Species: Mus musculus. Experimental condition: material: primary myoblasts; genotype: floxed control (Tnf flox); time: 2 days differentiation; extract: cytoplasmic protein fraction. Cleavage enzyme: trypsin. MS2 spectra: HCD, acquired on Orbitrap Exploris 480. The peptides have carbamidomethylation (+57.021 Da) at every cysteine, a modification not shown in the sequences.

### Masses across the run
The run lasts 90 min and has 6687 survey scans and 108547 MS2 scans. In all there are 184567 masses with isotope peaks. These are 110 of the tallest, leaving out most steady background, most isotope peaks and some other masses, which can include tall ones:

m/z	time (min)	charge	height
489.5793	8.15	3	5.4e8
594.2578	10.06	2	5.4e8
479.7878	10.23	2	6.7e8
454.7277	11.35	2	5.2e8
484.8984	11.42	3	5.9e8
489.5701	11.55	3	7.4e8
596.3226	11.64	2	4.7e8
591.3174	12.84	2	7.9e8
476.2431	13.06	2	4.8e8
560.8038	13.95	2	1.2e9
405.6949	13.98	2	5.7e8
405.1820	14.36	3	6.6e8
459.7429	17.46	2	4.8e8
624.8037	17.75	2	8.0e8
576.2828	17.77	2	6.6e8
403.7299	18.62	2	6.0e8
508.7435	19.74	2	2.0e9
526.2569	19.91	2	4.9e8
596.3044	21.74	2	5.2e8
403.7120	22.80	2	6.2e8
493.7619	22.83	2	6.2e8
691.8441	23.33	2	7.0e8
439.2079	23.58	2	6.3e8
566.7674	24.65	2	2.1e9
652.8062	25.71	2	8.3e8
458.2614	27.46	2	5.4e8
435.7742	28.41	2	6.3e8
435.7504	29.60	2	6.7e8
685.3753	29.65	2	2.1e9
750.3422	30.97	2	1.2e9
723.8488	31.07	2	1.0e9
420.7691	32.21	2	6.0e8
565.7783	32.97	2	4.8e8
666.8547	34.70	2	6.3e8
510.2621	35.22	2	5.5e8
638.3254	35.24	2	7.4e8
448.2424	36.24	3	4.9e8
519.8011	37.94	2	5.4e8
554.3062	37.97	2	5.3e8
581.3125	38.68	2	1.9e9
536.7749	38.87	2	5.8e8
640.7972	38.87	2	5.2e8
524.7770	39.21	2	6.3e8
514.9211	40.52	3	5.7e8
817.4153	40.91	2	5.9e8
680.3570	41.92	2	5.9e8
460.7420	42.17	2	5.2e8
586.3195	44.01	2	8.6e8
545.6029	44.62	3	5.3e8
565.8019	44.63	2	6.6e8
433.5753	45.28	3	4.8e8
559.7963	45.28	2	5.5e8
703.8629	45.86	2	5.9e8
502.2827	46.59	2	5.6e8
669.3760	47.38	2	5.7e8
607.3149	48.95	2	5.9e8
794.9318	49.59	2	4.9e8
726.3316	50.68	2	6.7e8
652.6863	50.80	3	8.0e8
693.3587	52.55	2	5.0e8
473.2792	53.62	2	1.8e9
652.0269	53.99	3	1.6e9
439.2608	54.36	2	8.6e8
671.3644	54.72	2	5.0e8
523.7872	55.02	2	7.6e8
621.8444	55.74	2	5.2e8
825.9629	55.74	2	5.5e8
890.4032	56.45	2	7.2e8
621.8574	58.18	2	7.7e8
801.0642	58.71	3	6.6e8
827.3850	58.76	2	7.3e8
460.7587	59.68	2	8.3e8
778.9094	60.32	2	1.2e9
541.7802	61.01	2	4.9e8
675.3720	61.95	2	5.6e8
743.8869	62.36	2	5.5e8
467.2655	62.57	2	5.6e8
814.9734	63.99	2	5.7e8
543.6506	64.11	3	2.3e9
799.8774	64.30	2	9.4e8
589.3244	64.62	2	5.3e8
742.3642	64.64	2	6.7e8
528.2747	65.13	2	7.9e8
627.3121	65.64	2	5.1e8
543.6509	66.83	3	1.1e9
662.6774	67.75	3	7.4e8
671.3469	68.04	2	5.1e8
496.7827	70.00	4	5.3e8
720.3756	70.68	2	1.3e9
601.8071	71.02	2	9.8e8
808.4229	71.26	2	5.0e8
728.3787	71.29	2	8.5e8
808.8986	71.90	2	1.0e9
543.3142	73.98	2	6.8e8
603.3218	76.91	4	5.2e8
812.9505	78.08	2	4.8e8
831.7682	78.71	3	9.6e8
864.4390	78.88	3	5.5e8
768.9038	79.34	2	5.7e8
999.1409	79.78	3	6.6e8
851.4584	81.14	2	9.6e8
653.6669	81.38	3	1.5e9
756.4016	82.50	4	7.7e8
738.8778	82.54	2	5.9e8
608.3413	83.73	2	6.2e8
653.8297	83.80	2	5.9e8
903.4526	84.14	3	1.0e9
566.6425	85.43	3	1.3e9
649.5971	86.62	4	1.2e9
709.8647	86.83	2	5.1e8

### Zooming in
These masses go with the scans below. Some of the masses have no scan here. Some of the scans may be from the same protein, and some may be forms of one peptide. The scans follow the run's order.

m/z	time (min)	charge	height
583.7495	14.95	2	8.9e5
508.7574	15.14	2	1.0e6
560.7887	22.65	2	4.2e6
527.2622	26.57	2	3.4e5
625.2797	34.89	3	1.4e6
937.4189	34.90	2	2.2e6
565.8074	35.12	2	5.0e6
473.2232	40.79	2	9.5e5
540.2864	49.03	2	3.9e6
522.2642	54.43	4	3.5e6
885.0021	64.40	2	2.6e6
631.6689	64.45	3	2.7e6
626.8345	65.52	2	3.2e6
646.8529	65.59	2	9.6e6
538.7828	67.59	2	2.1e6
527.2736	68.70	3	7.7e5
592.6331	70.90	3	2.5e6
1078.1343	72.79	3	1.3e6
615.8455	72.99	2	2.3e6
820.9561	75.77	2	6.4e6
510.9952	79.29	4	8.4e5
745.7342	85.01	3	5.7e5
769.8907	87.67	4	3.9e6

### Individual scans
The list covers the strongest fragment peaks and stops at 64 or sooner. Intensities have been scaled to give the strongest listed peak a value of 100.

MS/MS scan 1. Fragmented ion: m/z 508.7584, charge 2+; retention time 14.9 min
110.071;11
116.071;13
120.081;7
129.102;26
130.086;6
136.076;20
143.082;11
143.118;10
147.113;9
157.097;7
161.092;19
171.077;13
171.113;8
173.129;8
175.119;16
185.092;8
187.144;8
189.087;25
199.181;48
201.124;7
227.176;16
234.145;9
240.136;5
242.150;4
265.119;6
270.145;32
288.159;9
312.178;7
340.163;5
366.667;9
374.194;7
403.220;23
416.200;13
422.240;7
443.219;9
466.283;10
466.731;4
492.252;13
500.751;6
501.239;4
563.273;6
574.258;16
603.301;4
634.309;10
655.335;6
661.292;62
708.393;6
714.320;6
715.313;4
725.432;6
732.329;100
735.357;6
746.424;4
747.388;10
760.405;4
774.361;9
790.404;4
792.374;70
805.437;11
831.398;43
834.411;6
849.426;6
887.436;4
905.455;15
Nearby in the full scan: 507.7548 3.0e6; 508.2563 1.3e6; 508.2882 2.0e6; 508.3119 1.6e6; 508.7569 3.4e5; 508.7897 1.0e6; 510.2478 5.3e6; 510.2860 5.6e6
Sequences that fit: not identified

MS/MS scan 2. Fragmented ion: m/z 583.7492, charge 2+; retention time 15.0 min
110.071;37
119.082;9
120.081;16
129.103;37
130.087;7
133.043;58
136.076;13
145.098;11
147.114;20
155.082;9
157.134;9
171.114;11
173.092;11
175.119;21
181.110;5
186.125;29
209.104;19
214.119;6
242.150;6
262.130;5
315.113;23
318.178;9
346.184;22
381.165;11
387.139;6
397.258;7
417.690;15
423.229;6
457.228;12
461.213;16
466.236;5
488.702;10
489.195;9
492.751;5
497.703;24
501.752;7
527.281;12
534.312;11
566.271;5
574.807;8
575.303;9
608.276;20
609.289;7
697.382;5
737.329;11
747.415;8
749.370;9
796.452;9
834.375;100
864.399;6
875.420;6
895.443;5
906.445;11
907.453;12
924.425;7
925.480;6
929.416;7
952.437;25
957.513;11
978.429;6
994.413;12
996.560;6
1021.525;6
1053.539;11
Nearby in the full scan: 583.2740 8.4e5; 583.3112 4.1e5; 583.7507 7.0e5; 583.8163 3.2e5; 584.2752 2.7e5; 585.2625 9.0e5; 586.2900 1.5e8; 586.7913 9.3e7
Sequences that fit:
1. ATCPEFN[Deamidated]GNR | almost certain
Matched peaks: 175.12 is y1; 346.18 is y3; 461.21 is y4; 608.28 is y5; 737.33 is y6; 834.38 is y7; 417.69 is y7 2+; 994.41 is y8; 497.70 is y8 2+; 173.09 is b2; 488.70 is y8-H2O 2+; 489.20 is y8-NH3 2+; 155.08 is b2-H2O; 315.11 is b3-H2O; 145.10 is a2; 120.08 is immonium F; 133.04 is immonium C(cam)

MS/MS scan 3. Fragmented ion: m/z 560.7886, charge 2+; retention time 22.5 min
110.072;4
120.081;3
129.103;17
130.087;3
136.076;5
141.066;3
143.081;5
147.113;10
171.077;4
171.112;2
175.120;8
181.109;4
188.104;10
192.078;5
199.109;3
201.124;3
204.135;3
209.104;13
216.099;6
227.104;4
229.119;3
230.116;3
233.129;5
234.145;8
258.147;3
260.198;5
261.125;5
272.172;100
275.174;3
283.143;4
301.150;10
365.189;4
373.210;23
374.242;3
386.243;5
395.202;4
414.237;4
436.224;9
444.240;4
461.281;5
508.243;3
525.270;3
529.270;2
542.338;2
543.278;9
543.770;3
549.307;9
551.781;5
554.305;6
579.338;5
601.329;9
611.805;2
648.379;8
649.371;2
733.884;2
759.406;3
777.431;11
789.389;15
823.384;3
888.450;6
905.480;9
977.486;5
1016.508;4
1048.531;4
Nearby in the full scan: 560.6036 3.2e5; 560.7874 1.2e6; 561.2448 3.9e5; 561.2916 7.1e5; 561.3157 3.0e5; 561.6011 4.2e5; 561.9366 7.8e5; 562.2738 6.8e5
Sequences that fit:
1. NTQEVIAMSK | almost certain
Matched peaks: 147.11 is y1; 234.15 is y2; 365.19 is y3; 436.22 is y4; 549.31 is y5; 648.38 is y6; 777.43 is y7; 905.48 is y8; 216.10 is b2; 129.10 is y1-H2O; 130.09 is y1-NH3; 759.41 is y7-H2O; 888.45 is y8-NH3; 444.24 is y8-H2O 2+; 188.10 is a2; 551.78 is precursor-H2O 2+

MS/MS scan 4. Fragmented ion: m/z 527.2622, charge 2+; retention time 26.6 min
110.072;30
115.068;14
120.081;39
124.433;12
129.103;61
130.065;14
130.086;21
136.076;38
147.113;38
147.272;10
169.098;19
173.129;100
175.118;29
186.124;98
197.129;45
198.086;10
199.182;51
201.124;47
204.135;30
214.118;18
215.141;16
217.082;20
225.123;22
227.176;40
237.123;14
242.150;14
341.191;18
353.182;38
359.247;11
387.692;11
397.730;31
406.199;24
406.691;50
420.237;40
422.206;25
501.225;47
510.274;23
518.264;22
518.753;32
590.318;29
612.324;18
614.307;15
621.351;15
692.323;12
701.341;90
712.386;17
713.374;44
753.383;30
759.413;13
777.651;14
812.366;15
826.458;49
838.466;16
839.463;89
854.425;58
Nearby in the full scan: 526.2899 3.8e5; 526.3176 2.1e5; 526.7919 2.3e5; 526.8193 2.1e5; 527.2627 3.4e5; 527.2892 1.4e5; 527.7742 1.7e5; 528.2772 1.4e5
Sequences that fit:
1. [Gln->pyro-Glu]-QLQSLCHGK | almost certain
Matched peaks: 147.11 is y1; 204.14 is y2; 341.19 is y3; 501.23 is y4; 614.31 is y5; 701.34 is y6; 225.12 is b2; 353.18 is b3; 129.10 is y1-H2O; 130.09 is y1-NH3; 186.12 is y2-H2O; 812.37 is y7-NH3; 406.20 is y7-H2O 2+; 406.69 is y7-NH3 2+; 422.21 is b4-H2O; 197.13 is a2; 518.75 is precursor-NH3 2+; 110.07 is immonium H

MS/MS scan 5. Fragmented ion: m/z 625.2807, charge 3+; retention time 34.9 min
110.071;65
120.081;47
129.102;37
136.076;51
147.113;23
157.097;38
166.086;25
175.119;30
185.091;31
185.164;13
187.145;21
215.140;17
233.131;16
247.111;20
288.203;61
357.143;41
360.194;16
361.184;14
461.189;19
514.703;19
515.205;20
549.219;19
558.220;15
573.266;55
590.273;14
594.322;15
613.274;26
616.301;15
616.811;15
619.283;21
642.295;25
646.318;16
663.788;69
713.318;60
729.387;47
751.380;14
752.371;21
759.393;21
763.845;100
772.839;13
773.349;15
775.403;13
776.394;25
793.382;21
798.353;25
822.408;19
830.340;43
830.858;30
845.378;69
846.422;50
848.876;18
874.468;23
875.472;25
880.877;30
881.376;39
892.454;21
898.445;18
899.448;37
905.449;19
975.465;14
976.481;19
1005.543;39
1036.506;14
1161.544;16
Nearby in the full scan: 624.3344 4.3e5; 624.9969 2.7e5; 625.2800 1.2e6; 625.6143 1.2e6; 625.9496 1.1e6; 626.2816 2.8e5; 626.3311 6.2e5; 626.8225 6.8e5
Sequences that fit:
1. HGEHHDWESLENDLR | almost certain
Matched peaks: 175.12 is y1; 288.20 is y2; 646.32 is y5; 759.39 is y6; 846.42 is y7; 975.47 is y8; 1161.54 is y9; 461.19 is b4; 357.14 is b6 2+; 514.70 is b8 2+; 558.22 is b9 2+; 549.22 is b9-H2O 2+; 619.28 is precursor-H2O 3+; 110.07 is immonium H; 515.21 is b8 2+ M+1

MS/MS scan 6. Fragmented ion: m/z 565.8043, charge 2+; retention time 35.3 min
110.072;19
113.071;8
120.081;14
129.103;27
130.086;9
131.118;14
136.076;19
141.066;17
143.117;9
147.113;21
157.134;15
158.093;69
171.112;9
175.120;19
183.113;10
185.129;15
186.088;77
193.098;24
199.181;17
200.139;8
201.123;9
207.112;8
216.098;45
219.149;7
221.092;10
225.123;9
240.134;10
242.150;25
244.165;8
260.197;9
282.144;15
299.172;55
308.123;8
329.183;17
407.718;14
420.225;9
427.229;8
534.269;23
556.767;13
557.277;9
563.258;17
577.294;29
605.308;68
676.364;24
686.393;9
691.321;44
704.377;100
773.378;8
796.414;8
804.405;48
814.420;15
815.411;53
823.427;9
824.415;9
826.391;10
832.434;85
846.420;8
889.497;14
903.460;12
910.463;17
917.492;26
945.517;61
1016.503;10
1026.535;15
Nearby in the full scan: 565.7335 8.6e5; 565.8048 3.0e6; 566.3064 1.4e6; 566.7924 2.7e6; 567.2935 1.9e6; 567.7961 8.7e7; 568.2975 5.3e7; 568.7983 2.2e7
Sequences that fit:
1. NALQVANCLK | almost certain
Matched peaks: 147.11 is y1; 260.20 is y2; 420.23 is y3; 534.27 is y4; 605.31 is y5; 704.38 is y6; 832.43 is y7; 945.52 is y8; 186.09 is b2; 299.17 is b3; 427.23 is b4; 129.10 is y1-H2O; 130.09 is y1-NH3; 815.41 is y7-NH3; 282.14 is b3-NH3; 158.09 is a2; 143.12 is internal-VA-CO; 157.13 is internal-AL-CO; 171.11 is internal-VA; 185.13 is internal-AL; 242.15 is internal-LQ
Probably mixed in: TNLLQVCER (2+, m/z 566.79): 175.12 is y1; 216.10 is b2; 329.18 is b3; 563.26 is y4; 691.32 is y5; 804.41 is y6; 917.49 is y7

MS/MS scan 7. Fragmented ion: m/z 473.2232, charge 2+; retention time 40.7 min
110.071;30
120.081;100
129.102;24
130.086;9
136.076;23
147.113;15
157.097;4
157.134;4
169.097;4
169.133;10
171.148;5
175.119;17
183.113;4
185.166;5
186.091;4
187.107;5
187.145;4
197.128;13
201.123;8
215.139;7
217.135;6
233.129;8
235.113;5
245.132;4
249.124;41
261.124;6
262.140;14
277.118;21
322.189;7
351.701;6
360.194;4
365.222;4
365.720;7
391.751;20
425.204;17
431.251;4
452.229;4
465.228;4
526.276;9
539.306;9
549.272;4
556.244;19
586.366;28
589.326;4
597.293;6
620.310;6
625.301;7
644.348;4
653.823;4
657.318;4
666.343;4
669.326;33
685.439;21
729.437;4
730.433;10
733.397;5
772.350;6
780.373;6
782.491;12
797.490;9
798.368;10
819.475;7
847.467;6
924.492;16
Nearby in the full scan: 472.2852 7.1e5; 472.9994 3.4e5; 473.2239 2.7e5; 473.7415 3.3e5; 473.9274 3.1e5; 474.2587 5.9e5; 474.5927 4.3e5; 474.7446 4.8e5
Sequences that fit:
1. FEIMYDK | almost certain
Matched peaks: 147.11 is y1; 262.14 is y2; 425.20 is y3; 556.24 is y4; 669.33 is y5; 798.37 is y6; 277.12 is b2; 129.10 is y1-H2O; 130.09 is y1-NH3; 249.12 is a2; 217.14 is internal-IM-CO; 245.13 is internal-IM; 120.08 is immonium F; 136.08 is immonium Y

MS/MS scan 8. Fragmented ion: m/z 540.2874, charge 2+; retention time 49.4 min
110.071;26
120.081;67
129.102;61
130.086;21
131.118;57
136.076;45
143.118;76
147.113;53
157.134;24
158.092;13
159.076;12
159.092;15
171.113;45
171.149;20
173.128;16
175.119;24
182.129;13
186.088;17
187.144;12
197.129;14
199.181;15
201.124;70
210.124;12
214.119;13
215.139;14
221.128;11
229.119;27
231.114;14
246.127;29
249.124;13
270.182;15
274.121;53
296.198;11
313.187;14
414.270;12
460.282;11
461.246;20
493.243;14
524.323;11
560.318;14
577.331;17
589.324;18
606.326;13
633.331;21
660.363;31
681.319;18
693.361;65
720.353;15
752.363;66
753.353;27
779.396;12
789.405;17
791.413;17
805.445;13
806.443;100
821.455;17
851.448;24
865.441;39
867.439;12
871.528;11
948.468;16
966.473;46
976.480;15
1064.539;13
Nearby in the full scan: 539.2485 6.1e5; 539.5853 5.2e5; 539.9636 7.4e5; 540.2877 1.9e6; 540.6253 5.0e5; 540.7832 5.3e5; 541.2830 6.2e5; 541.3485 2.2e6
Sequences that fit:
1. LCLSICSVK | highly likely
Matched peaks: 147.11 is y1; 493.24 is y4; 606.33 is y5; 693.36 is y6; 806.44 is y7; 966.47 is y8; 274.12 is b2; 129.10 is y1-H2O; 130.09 is y1-NH3; 948.47 is y8-H2O; 246.13 is a2

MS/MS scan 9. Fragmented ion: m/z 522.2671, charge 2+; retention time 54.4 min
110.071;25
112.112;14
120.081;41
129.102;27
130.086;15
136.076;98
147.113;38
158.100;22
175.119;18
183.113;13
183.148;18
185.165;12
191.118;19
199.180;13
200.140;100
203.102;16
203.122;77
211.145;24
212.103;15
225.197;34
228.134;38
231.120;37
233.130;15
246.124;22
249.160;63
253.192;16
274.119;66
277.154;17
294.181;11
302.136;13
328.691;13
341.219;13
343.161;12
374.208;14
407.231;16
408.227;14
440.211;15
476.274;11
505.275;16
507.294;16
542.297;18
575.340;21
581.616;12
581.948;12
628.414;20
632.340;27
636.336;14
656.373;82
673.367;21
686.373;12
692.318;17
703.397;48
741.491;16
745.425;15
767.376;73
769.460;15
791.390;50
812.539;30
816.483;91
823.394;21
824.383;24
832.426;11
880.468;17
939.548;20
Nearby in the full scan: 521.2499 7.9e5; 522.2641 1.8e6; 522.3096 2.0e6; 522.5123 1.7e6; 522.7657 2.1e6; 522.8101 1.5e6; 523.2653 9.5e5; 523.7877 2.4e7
Sequences that fit:
1. YLMEVNFK | almost certain
Matched peaks: 147.11 is y1; 294.18 is y2; 408.23 is y3; 507.29 is y4; 636.34 is y5; 767.38 is y6; 880.47 is y7; 277.15 is b2; 129.10 is y1-H2O; 130.09 is y1-NH3; 249.16 is a2; 343.16 is internal-EVN; 120.08 is immonium F; 136.08 is immonium Y
Probably mixed in: NLLQVDLTK (2+, m/z 522.31): 228.13 is b2; 341.22 is b3; 476.27 is y4; 575.34 is y5; 703.40 is y6; 816.48 is y7

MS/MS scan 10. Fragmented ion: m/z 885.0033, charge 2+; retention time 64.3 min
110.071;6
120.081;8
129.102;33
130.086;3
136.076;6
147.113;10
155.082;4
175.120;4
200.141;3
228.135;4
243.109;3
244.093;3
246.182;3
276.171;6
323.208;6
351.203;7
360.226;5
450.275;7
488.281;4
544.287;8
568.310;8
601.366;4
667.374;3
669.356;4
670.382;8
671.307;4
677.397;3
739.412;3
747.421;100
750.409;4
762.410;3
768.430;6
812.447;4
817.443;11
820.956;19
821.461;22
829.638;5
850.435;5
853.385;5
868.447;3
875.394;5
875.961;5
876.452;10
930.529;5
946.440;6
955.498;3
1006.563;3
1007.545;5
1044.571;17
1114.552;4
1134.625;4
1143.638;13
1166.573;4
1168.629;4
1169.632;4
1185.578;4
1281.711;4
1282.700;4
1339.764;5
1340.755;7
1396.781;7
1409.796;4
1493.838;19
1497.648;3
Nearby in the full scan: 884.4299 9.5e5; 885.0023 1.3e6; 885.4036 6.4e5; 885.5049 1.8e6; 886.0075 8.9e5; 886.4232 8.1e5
Sequences that fit:
1. KFPGPVVNLSEIQNVK | almost certain
Matched peaks: 147.11 is y1; 246.18 is y2; 360.23 is y3; 488.28 is y4; 601.37 is y5; 817.44 is y7; 930.53 is y8; 1044.57 is y9; 1143.64 is y10; 1339.76 is y12; 670.38 is y12 2+; 1396.78 is y13; 1493.84 is y14; 747.42 is y14 2+; 820.96 is y15 2+; 276.17 is b2; 1168.63 is b11; 1281.71 is b12; 1409.80 is b13; 762.41 is b14 2+; 129.10 is y1-H2O; 130.09 is y1-NH3; 812.45 is y15-NH3 2+; 821.46 is b8-H2O; 155.08 is internal-PG; 200.14 is internal-NL-CO; 228.14 is internal-NL; 243.11 is internal-QN; 351.20 is internal-PGPV; 450.28 is internal-PGPVV; 120.08 is immonium F; 1169.63 is b11 M+1

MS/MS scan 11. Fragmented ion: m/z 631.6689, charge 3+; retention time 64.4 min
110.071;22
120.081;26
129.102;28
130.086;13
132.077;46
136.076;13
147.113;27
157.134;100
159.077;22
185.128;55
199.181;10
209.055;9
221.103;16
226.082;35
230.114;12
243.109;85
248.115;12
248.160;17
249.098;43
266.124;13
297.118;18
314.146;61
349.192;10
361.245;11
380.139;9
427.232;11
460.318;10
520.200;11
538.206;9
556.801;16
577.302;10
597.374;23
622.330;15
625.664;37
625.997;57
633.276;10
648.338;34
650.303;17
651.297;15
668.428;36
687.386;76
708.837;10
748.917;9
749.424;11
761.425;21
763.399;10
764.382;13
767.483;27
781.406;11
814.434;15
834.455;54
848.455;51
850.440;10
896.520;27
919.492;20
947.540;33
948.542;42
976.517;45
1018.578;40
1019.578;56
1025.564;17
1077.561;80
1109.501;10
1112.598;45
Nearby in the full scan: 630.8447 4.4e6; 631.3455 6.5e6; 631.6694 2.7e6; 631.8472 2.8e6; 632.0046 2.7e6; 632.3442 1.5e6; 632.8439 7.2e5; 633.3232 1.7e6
Sequences that fit:
1. QHMGTLLSEEVAHVLTK | almost certain
Matched peaks: 147.11 is y1; 248.16 is y2; 361.25 is y3; 460.32 is y4; 597.37 is y5; 767.48 is y7; 896.52 is y8; 1025.56 is y9; 1112.60 is y10; 556.80 is y10 2+; 748.92 is y14 2+; 814.43 is y15 2+; 266.12 is b2; 781.41 is b7; 129.10 is y1-H2O; 130.09 is y1-NH3; 248.12 is b2-H2O; 249.10 is b2-NH3; 380.14 is b3-NH3; 538.21 is b5-NH3; 650.30 is b6-H2O; 651.30 is b6-NH3; 763.40 is b7-H2O; 764.38 is b7-NH3; 1109.50 is b10-NH3; 708.84 is b13-NH3 2+; 625.66 is precursor-H2O 3+; 626.00 is precursor-NH3 3+; 110.07 is immonium H; 749.42 is y14 2+ M+1
Probably mixed in: AITGASLADIMAK (2+, m/z 631.35): 185.13 is b2; 349.19 is y3; 577.30 is y5; 648.34 is y6; 761.43 is y7; 848.46 is y8; 919.49 is y9; 976.52 is y10; 1077.56 is y11

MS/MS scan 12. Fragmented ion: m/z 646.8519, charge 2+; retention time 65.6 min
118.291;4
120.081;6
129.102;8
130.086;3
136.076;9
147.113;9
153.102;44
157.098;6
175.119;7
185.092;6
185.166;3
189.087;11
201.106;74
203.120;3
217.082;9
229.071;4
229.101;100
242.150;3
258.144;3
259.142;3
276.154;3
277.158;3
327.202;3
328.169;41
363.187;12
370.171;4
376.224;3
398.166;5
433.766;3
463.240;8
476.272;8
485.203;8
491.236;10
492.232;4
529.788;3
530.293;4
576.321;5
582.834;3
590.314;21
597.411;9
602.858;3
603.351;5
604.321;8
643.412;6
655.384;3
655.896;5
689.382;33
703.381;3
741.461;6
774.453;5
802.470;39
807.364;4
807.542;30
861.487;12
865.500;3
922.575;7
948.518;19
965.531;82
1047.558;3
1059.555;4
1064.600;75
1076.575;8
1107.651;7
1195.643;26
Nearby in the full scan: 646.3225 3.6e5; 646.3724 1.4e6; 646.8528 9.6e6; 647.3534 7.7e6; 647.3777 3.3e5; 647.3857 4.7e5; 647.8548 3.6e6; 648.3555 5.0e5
Sequences that fit: unidentified
Part of the spectrum fits: SPGQDPIPIVLR (2+, m/z 646.37): 175.12 is y1; 185.09 is b2; 370.17 is b4; 485.20 is b5; 597.41 is y5; 807.54 is y7; 922.58 is y8; 1107.65 is y10

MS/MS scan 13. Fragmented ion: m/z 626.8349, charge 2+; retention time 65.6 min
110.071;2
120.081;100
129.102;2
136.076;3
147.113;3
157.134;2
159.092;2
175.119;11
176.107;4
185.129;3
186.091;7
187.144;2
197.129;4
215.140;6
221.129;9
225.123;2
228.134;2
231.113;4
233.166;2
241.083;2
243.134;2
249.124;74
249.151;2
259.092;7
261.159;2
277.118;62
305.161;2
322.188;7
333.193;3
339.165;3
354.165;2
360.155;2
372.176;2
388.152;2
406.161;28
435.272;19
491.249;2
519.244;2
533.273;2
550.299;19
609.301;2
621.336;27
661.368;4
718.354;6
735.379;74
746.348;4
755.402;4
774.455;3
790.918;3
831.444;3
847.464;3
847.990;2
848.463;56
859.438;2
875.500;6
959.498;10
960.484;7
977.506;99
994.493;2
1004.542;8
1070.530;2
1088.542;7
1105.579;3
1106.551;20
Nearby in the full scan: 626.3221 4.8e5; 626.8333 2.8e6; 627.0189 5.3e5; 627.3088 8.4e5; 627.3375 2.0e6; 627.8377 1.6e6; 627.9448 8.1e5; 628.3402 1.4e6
Sequences that fit:
1. FTETLTNIWK | almost certain
Matched peaks: 147.11 is y1; 333.19 is y2; 661.37 is y5; 774.46 is y6; 875.50 is y7; 1004.54 is y8; 1105.58 is y9; 249.12 is b2; 1106.55 is b9; 129.10 is y1-H2O; 231.11 is b2-H2O; 360.16 is b3-H2O; 1088.54 is b9-H2O; 221.13 is a2; 120.08 is immonium F; 159.09 is immonium W
Probably mixed in: FEELNADLFR (2+, m/z 627.31): 175.12 is y1; 277.12 is b2; 322.19 is y2; 406.16 is b3; 435.27 is y3; 519.24 is b4; 550.30 is y4; 621.34 is y5; 735.38 is y6; 848.46 is y7; 977.51 is y8

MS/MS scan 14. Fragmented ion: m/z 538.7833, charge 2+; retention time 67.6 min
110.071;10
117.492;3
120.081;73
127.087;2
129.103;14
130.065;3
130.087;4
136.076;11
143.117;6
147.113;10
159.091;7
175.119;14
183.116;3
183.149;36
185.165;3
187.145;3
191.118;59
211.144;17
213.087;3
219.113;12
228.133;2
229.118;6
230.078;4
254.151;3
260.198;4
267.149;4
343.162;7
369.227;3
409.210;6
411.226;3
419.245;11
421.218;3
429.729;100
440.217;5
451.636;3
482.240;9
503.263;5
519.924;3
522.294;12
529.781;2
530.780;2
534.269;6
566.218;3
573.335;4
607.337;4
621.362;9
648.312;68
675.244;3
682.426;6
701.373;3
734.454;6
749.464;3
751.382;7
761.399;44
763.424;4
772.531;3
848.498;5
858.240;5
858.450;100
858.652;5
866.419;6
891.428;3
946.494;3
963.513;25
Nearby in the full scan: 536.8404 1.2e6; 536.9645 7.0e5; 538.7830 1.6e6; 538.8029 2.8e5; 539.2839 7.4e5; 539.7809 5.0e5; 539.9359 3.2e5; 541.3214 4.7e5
Sequences that fit:
1. AFPLNDLMR | almost certain
Matched peaks: 175.12 is y1; 419.25 is y3; 534.27 is y4; 648.31 is y5; 761.40 is y6; 858.45 is y7; 429.73 is y7 2+; 503.26 is y8 2+; 219.11 is b2; 421.22 is y7-NH3 2+; 191.12 is a2; 529.78 is precursor-H2O 2+; 183.15 is internal-PL-CO; 211.14 is internal-PL; 228.13 is internal-LN; 229.12 is internal-DL; 230.08 is internal-ND; 343.16 is internal-LND; 440.22 is internal-PLND; 120.08 is immonium F

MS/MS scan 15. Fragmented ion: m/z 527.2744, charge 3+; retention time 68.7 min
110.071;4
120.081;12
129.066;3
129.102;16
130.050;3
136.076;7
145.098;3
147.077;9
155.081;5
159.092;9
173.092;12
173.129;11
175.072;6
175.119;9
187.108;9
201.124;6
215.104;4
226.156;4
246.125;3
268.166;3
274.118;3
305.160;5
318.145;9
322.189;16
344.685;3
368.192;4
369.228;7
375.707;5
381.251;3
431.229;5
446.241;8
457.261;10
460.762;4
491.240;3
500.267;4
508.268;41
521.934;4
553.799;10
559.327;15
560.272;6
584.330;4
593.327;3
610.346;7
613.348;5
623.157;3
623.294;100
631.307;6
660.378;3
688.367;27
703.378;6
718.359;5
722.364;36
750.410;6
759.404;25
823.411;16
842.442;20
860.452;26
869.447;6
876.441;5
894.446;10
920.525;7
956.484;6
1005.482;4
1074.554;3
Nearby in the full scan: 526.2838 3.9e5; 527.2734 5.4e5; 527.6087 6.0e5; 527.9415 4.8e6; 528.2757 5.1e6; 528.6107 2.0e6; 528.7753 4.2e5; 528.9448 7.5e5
Sequences that fit:
1. SSGELWGIHLMPPR | almost certain
Matched peaks: 175.12 is y1; 369.23 is y3; 500.27 is y4; 613.35 is y5; 750.41 is y6; 375.71 is y6 2+; 920.53 is y8; 460.76 is y8 2+; 553.80 is y9 2+; 610.35 is y10 2+; 703.38 is y12 2+; 175.07 is b2; 147.08 is a2; 110.07 is immonium H; 159.09 is immonium W

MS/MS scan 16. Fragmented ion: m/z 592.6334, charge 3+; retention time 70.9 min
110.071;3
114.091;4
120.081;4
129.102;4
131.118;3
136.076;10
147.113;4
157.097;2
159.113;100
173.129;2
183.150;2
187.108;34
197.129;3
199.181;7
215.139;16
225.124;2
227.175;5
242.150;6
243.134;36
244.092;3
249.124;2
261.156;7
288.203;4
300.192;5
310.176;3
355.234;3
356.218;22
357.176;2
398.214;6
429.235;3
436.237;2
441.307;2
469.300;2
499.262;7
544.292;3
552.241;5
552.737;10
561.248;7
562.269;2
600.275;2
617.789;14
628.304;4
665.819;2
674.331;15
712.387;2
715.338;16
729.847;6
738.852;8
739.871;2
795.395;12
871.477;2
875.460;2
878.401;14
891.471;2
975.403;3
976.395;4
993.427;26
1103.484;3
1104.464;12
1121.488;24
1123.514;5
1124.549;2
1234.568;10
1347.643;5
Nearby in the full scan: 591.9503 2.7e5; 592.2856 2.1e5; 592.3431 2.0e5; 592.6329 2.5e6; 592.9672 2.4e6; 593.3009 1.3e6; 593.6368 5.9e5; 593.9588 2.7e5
Sequences that fit:
1. SVLELLQDYSETHNK | almost certain
Matched peaks: 147.11 is y1; 261.16 is y2; 398.21 is y3; 499.26 is y4; 628.30 is y5; 715.34 is y6; 878.40 is y7; 993.43 is y8; 1121.49 is y9; 561.25 is y9 2+; 1234.57 is y10; 617.79 is y10 2+; 1347.64 is y11; 674.33 is y11 2+; 738.85 is y12 2+; 795.40 is y13 2+; 187.11 is b2; 300.19 is b3; 429.24 is b4; 129.10 is y1-H2O; 976.40 is y8-NH3; 1103.48 is y9-H2O; 1104.46 is y9-NH3; 552.24 is y9-H2O 2+; 552.74 is y9-NH3 2+; 665.82 is y11-NH3 2+; 729.85 is y12-H2O 2+; 159.11 is a2; 199.18 is internal-LL-CO; 215.14 is internal-LE-CO; 225.12 is internal-LE-H2O; 227.18 is internal-LL; 242.15 is internal-LQ; 243.13 is internal-LE; 244.09 is internal-QD; 355.23 is internal-LLQ; 356.22 is internal-LEL; 357.18 is internal-LQD; 469.30 is internal-LELL; 110.07 is immonium H; 136.08 is immonium Y

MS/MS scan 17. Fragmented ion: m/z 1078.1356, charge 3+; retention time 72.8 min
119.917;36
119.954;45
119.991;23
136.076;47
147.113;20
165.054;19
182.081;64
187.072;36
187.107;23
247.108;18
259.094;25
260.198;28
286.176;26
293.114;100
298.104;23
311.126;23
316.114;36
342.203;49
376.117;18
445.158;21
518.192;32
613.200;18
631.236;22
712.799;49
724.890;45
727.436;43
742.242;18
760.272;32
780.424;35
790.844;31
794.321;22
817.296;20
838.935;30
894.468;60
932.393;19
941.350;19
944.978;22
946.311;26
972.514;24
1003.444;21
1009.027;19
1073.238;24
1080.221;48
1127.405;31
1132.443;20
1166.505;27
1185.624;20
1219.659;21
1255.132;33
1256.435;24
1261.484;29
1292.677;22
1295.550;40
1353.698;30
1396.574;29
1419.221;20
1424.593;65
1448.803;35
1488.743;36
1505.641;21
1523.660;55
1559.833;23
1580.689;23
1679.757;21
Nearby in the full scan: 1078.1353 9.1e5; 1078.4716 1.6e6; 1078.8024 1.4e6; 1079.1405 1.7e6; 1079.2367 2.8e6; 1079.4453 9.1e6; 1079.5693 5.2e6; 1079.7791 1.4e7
Sequences that fit:
1. ILDVPLCKEDCQQWWEDCQSSFTCK | about even
Matched peaks: 147.11 is y1; 1132.44 is y9; 1261.48 is y10; 631.24 is y10 2+; 1396.57 is y21 2+; 342.20 is b3

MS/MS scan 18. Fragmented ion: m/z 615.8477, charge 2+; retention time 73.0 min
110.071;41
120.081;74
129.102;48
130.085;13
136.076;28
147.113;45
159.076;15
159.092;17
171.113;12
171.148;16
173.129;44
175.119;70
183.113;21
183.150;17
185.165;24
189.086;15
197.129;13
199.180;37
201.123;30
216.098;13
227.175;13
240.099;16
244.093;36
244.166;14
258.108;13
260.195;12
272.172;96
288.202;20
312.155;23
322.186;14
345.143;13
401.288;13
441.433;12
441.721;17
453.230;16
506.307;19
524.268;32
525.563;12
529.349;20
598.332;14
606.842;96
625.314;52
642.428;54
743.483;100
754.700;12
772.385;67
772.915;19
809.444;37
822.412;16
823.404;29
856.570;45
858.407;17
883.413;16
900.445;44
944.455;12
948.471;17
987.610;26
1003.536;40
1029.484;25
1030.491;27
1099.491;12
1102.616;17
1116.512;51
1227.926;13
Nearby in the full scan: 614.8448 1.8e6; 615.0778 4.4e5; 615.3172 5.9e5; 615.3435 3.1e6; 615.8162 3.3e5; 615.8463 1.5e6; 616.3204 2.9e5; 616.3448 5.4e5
Sequences that fit:
1. QDMLTLQIIR | almost certain
Matched peaks: 175.12 is y1; 288.20 is y2; 401.29 is y3; 529.35 is y4; 642.43 is y5; 743.48 is y6; 856.57 is y7; 987.61 is y8; 1102.62 is y9; 244.09 is b2; 216.10 is a2; 606.84 is precursor-H2O 2+

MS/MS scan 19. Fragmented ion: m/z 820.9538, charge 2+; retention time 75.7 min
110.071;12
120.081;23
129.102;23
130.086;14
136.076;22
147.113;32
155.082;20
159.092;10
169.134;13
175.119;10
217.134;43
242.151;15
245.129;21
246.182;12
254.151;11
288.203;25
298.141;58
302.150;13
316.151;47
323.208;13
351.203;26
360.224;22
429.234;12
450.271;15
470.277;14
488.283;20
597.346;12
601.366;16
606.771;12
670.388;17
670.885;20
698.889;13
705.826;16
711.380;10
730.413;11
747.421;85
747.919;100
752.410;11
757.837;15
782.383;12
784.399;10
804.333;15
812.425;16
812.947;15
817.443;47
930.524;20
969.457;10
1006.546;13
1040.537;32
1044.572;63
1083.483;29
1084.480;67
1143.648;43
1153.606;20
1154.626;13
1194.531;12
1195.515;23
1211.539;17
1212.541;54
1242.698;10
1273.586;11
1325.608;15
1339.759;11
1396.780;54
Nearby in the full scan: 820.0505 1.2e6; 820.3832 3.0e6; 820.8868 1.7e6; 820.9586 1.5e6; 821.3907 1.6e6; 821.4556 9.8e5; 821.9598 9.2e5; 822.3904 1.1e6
Against scan 10, this peptide measures about 128.10 Da lighter. Recurring here: that scan's y7, y8, y9, y10, y12, y12 2+, y13 and y14 2+. Moved by the same mass: scan 10's b11 to 1040.54 (b10 here).
Sequences that fit:
1. FPGPVVNLSEIQNVK | almost certain
Matched peaks: 147.11 is y1; 246.18 is y2; 360.22 is y3; 488.28 is y4; 601.37 is y5; 730.41 is y6; 817.44 is y7; 930.52 is y8; 1044.57 is y9; 1143.65 is y10; 1242.70 is y11; 1339.76 is y12; 670.39 is y12 2+; 1396.78 is y13; 698.89 is y13 2+; 747.42 is y14 2+; 245.13 is b2; 302.15 is b3; 597.35 is b6; 711.38 is b7; 1040.54 is b10; 129.10 is y1-H2O; 130.09 is y1-NH3; 217.13 is a2; 155.08 is internal-PG; 242.15 is internal-IQ; 254.15 is internal-GPV; 351.20 is internal-PGPV; 450.27 is internal-PGPVV; 120.08 is immonium F; 670.89 is y12 2+ M+1; 747.92 is y14 2+ M+1

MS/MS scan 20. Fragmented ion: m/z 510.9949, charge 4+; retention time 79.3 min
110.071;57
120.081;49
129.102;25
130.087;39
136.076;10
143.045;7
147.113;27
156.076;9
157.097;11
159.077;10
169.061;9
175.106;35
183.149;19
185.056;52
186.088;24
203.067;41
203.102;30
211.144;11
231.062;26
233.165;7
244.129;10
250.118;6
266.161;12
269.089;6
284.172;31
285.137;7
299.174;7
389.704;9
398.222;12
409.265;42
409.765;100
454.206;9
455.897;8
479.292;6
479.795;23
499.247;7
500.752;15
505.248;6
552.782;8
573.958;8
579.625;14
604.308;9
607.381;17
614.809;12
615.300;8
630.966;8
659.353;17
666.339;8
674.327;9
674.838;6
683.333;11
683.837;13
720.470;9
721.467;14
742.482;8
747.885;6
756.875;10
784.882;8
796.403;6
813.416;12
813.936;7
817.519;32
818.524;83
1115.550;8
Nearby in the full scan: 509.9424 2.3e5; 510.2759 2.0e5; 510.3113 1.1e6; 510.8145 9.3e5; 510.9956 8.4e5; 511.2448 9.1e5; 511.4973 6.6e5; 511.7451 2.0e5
Sequences that fit:
1. DDGQLFHIDFGHFLDHK | almost certain
Matched peaks: 147.11 is y1; 284.17 is y2; 659.35 is y5; 500.75 is y8 2+; 614.81 is y10 2+; 455.90 is y11 3+; 756.88 is y12 2+; 813.42 is y13 2+; 604.31 is y15 3+; 231.06 is b2; 129.10 is y1-H2O; 130.09 is y1-NH3; 266.16 is y2-H2O; 389.70 is y6-H2O 2+; 203.07 is a2; 299.17 is internal-GQL; 398.22 is internal-LFH; 110.07 is immonium H; 120.08 is immonium F

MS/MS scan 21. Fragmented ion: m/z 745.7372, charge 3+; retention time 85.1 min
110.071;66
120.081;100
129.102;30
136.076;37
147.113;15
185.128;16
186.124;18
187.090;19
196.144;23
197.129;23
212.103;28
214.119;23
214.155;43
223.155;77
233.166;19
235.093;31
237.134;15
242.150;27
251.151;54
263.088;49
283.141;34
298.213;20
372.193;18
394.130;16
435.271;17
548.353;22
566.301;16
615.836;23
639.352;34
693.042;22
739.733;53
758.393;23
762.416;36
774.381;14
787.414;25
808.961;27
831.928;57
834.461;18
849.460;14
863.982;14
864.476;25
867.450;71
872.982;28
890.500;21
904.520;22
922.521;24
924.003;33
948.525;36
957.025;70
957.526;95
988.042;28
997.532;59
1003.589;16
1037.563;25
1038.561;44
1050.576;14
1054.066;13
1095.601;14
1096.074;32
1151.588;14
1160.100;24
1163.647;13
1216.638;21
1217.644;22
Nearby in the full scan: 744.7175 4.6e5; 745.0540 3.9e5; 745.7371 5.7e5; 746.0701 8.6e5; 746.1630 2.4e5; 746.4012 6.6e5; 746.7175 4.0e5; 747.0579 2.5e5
Sequences that fit:
1. QLFLAFNTLMDRPLEEAVK | highly likely
Matched peaks: 147.11 is y1; 758.39 is y13 2+; 831.93 is y14 2+; 867.45 is y15 2+; 924.00 is y16 2+; 997.53 is y17 2+; 1054.07 is y18 2+; 242.15 is b2; 834.46 is b7; 129.10 is y1-H2O; 1038.56 is y9-H2O; 372.19 is b3-NH3; 214.16 is a2; 739.73 is precursor-H2O 3+; 120.08 is immonium F
Probably mixed in: HILAILQDYPSLRPPIDHLCELLPR (4+, m/z 745.66): 251.15 is b2; 435.27 is b4; 548.35 is b5; 787.41 is y6; 904.52 is b8; 1037.56 is y8

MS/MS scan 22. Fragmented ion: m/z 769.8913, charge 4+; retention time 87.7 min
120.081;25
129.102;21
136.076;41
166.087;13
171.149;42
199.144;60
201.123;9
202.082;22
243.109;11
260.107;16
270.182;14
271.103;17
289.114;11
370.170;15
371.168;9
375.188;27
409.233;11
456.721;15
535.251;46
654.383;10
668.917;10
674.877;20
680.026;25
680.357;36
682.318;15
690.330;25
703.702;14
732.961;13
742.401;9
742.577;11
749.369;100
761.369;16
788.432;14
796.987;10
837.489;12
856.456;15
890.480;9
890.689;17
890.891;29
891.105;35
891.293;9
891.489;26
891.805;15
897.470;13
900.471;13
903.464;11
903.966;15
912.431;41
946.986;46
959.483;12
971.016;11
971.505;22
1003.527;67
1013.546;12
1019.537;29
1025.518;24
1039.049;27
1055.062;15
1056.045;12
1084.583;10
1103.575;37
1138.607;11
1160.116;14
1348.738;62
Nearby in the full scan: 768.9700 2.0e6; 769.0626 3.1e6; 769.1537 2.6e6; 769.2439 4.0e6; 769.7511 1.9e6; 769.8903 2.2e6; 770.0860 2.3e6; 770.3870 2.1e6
Sequences that fit:
1. SNSVQNQIEAISTEIHNCTLGIEHLLR | highly likely
Matched peaks: 837.49 is y7; 788.43 is y13 2+; 903.46 is y15 2+; 946.99 is y16 2+; 1003.53 is y17 2+; 1039.05 is y18 2+; 1103.58 is y19 2+; 1160.12 is y20 2+; 202.08 is b2; 289.11 is b3; 271.10 is b3-H2O; 370.17 is b4-H2O; 371.17 is internal-QNQ; 903.97 is y15 2+ M+1

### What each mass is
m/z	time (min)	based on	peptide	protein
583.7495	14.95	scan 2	ATCPEFN[Deamidated]GNR	Gvin1
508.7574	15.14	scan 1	unknown	-
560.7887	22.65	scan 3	NTQEVIAMSK	Gvin1
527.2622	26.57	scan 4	[Gln->pyro-Glu]-QLQSLCHGK	Gvin1
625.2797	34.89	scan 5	HGEHHDWESLENDLR	Gvin1
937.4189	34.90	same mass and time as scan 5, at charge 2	HGEHHDWESLENDLR	Gvin1
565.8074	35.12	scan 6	NALQVANCLK	Gvin1
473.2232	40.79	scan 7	FEIMYDK	Gvin1
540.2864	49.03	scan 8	LCLSICSVK	Pik3ca
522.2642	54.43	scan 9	YLMEVNFK	Gvin1
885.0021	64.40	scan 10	KFPGPVVNLSEIQNVK	Smpx
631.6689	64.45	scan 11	QHMGTLLSEEVAHVLTK	Gvin1
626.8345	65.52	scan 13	FTETLTNIWK	Gvin1
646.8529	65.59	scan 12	unknown	-
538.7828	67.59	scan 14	AFPLNDLMR	Gvin1
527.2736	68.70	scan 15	SSGELWGIHLMPPR	Pik3ca
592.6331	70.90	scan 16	SVLELLQDYSETHNK	Gvin1
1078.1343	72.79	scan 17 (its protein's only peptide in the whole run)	ILDVPLCKEDCQQWWEDCQSSFTCK (uncertain)	Folr1, if the peptide is right (rests on one peptide)
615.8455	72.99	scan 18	QDMLTLQIIR	Pik3ca
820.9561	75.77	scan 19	FPGPVVNLSEIQNVK	Smpx
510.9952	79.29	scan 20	DDGQLFHIDFGHFLDHK	Pik3ca
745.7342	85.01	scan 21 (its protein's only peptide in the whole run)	QLFLAFNTLMDRPLEEAVK	Dock5 (rests on one peptide)
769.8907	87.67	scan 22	SNSVQNQIEAISTEIHNCTLGIEHLLR	Gvin1

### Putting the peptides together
- Scans 2, 3, 4, 5, 6, 7, 9, 11, 13, 14, 16 and 22: 12 peptides of Interferon-induced very large GTPase 1 (Gvin1, Q80SU7). These scans cover residues 490-499, 652-659, 782-813, 835-843, 1328-1351, 1394-1420, 1743-1752, 1948-1954, 1988-1997 and 2120-2129 of its 2427 residues.
- Scans 8, 15, 18 and 20: 4 peptides of Phosphatidylinositol 4,5-bisphosphate 3-kinase catalytic subunit alpha isoform (Pik3ca, P42337). These scans cover residues 6-19, 402-410, 809-818 and 925-941 of its 1068 residues.
- Scans 10 and 19: 2 peptides of Small muscular protein (Smpx, Q9DC77). These scans cover residues 59-74 of its 85 residues.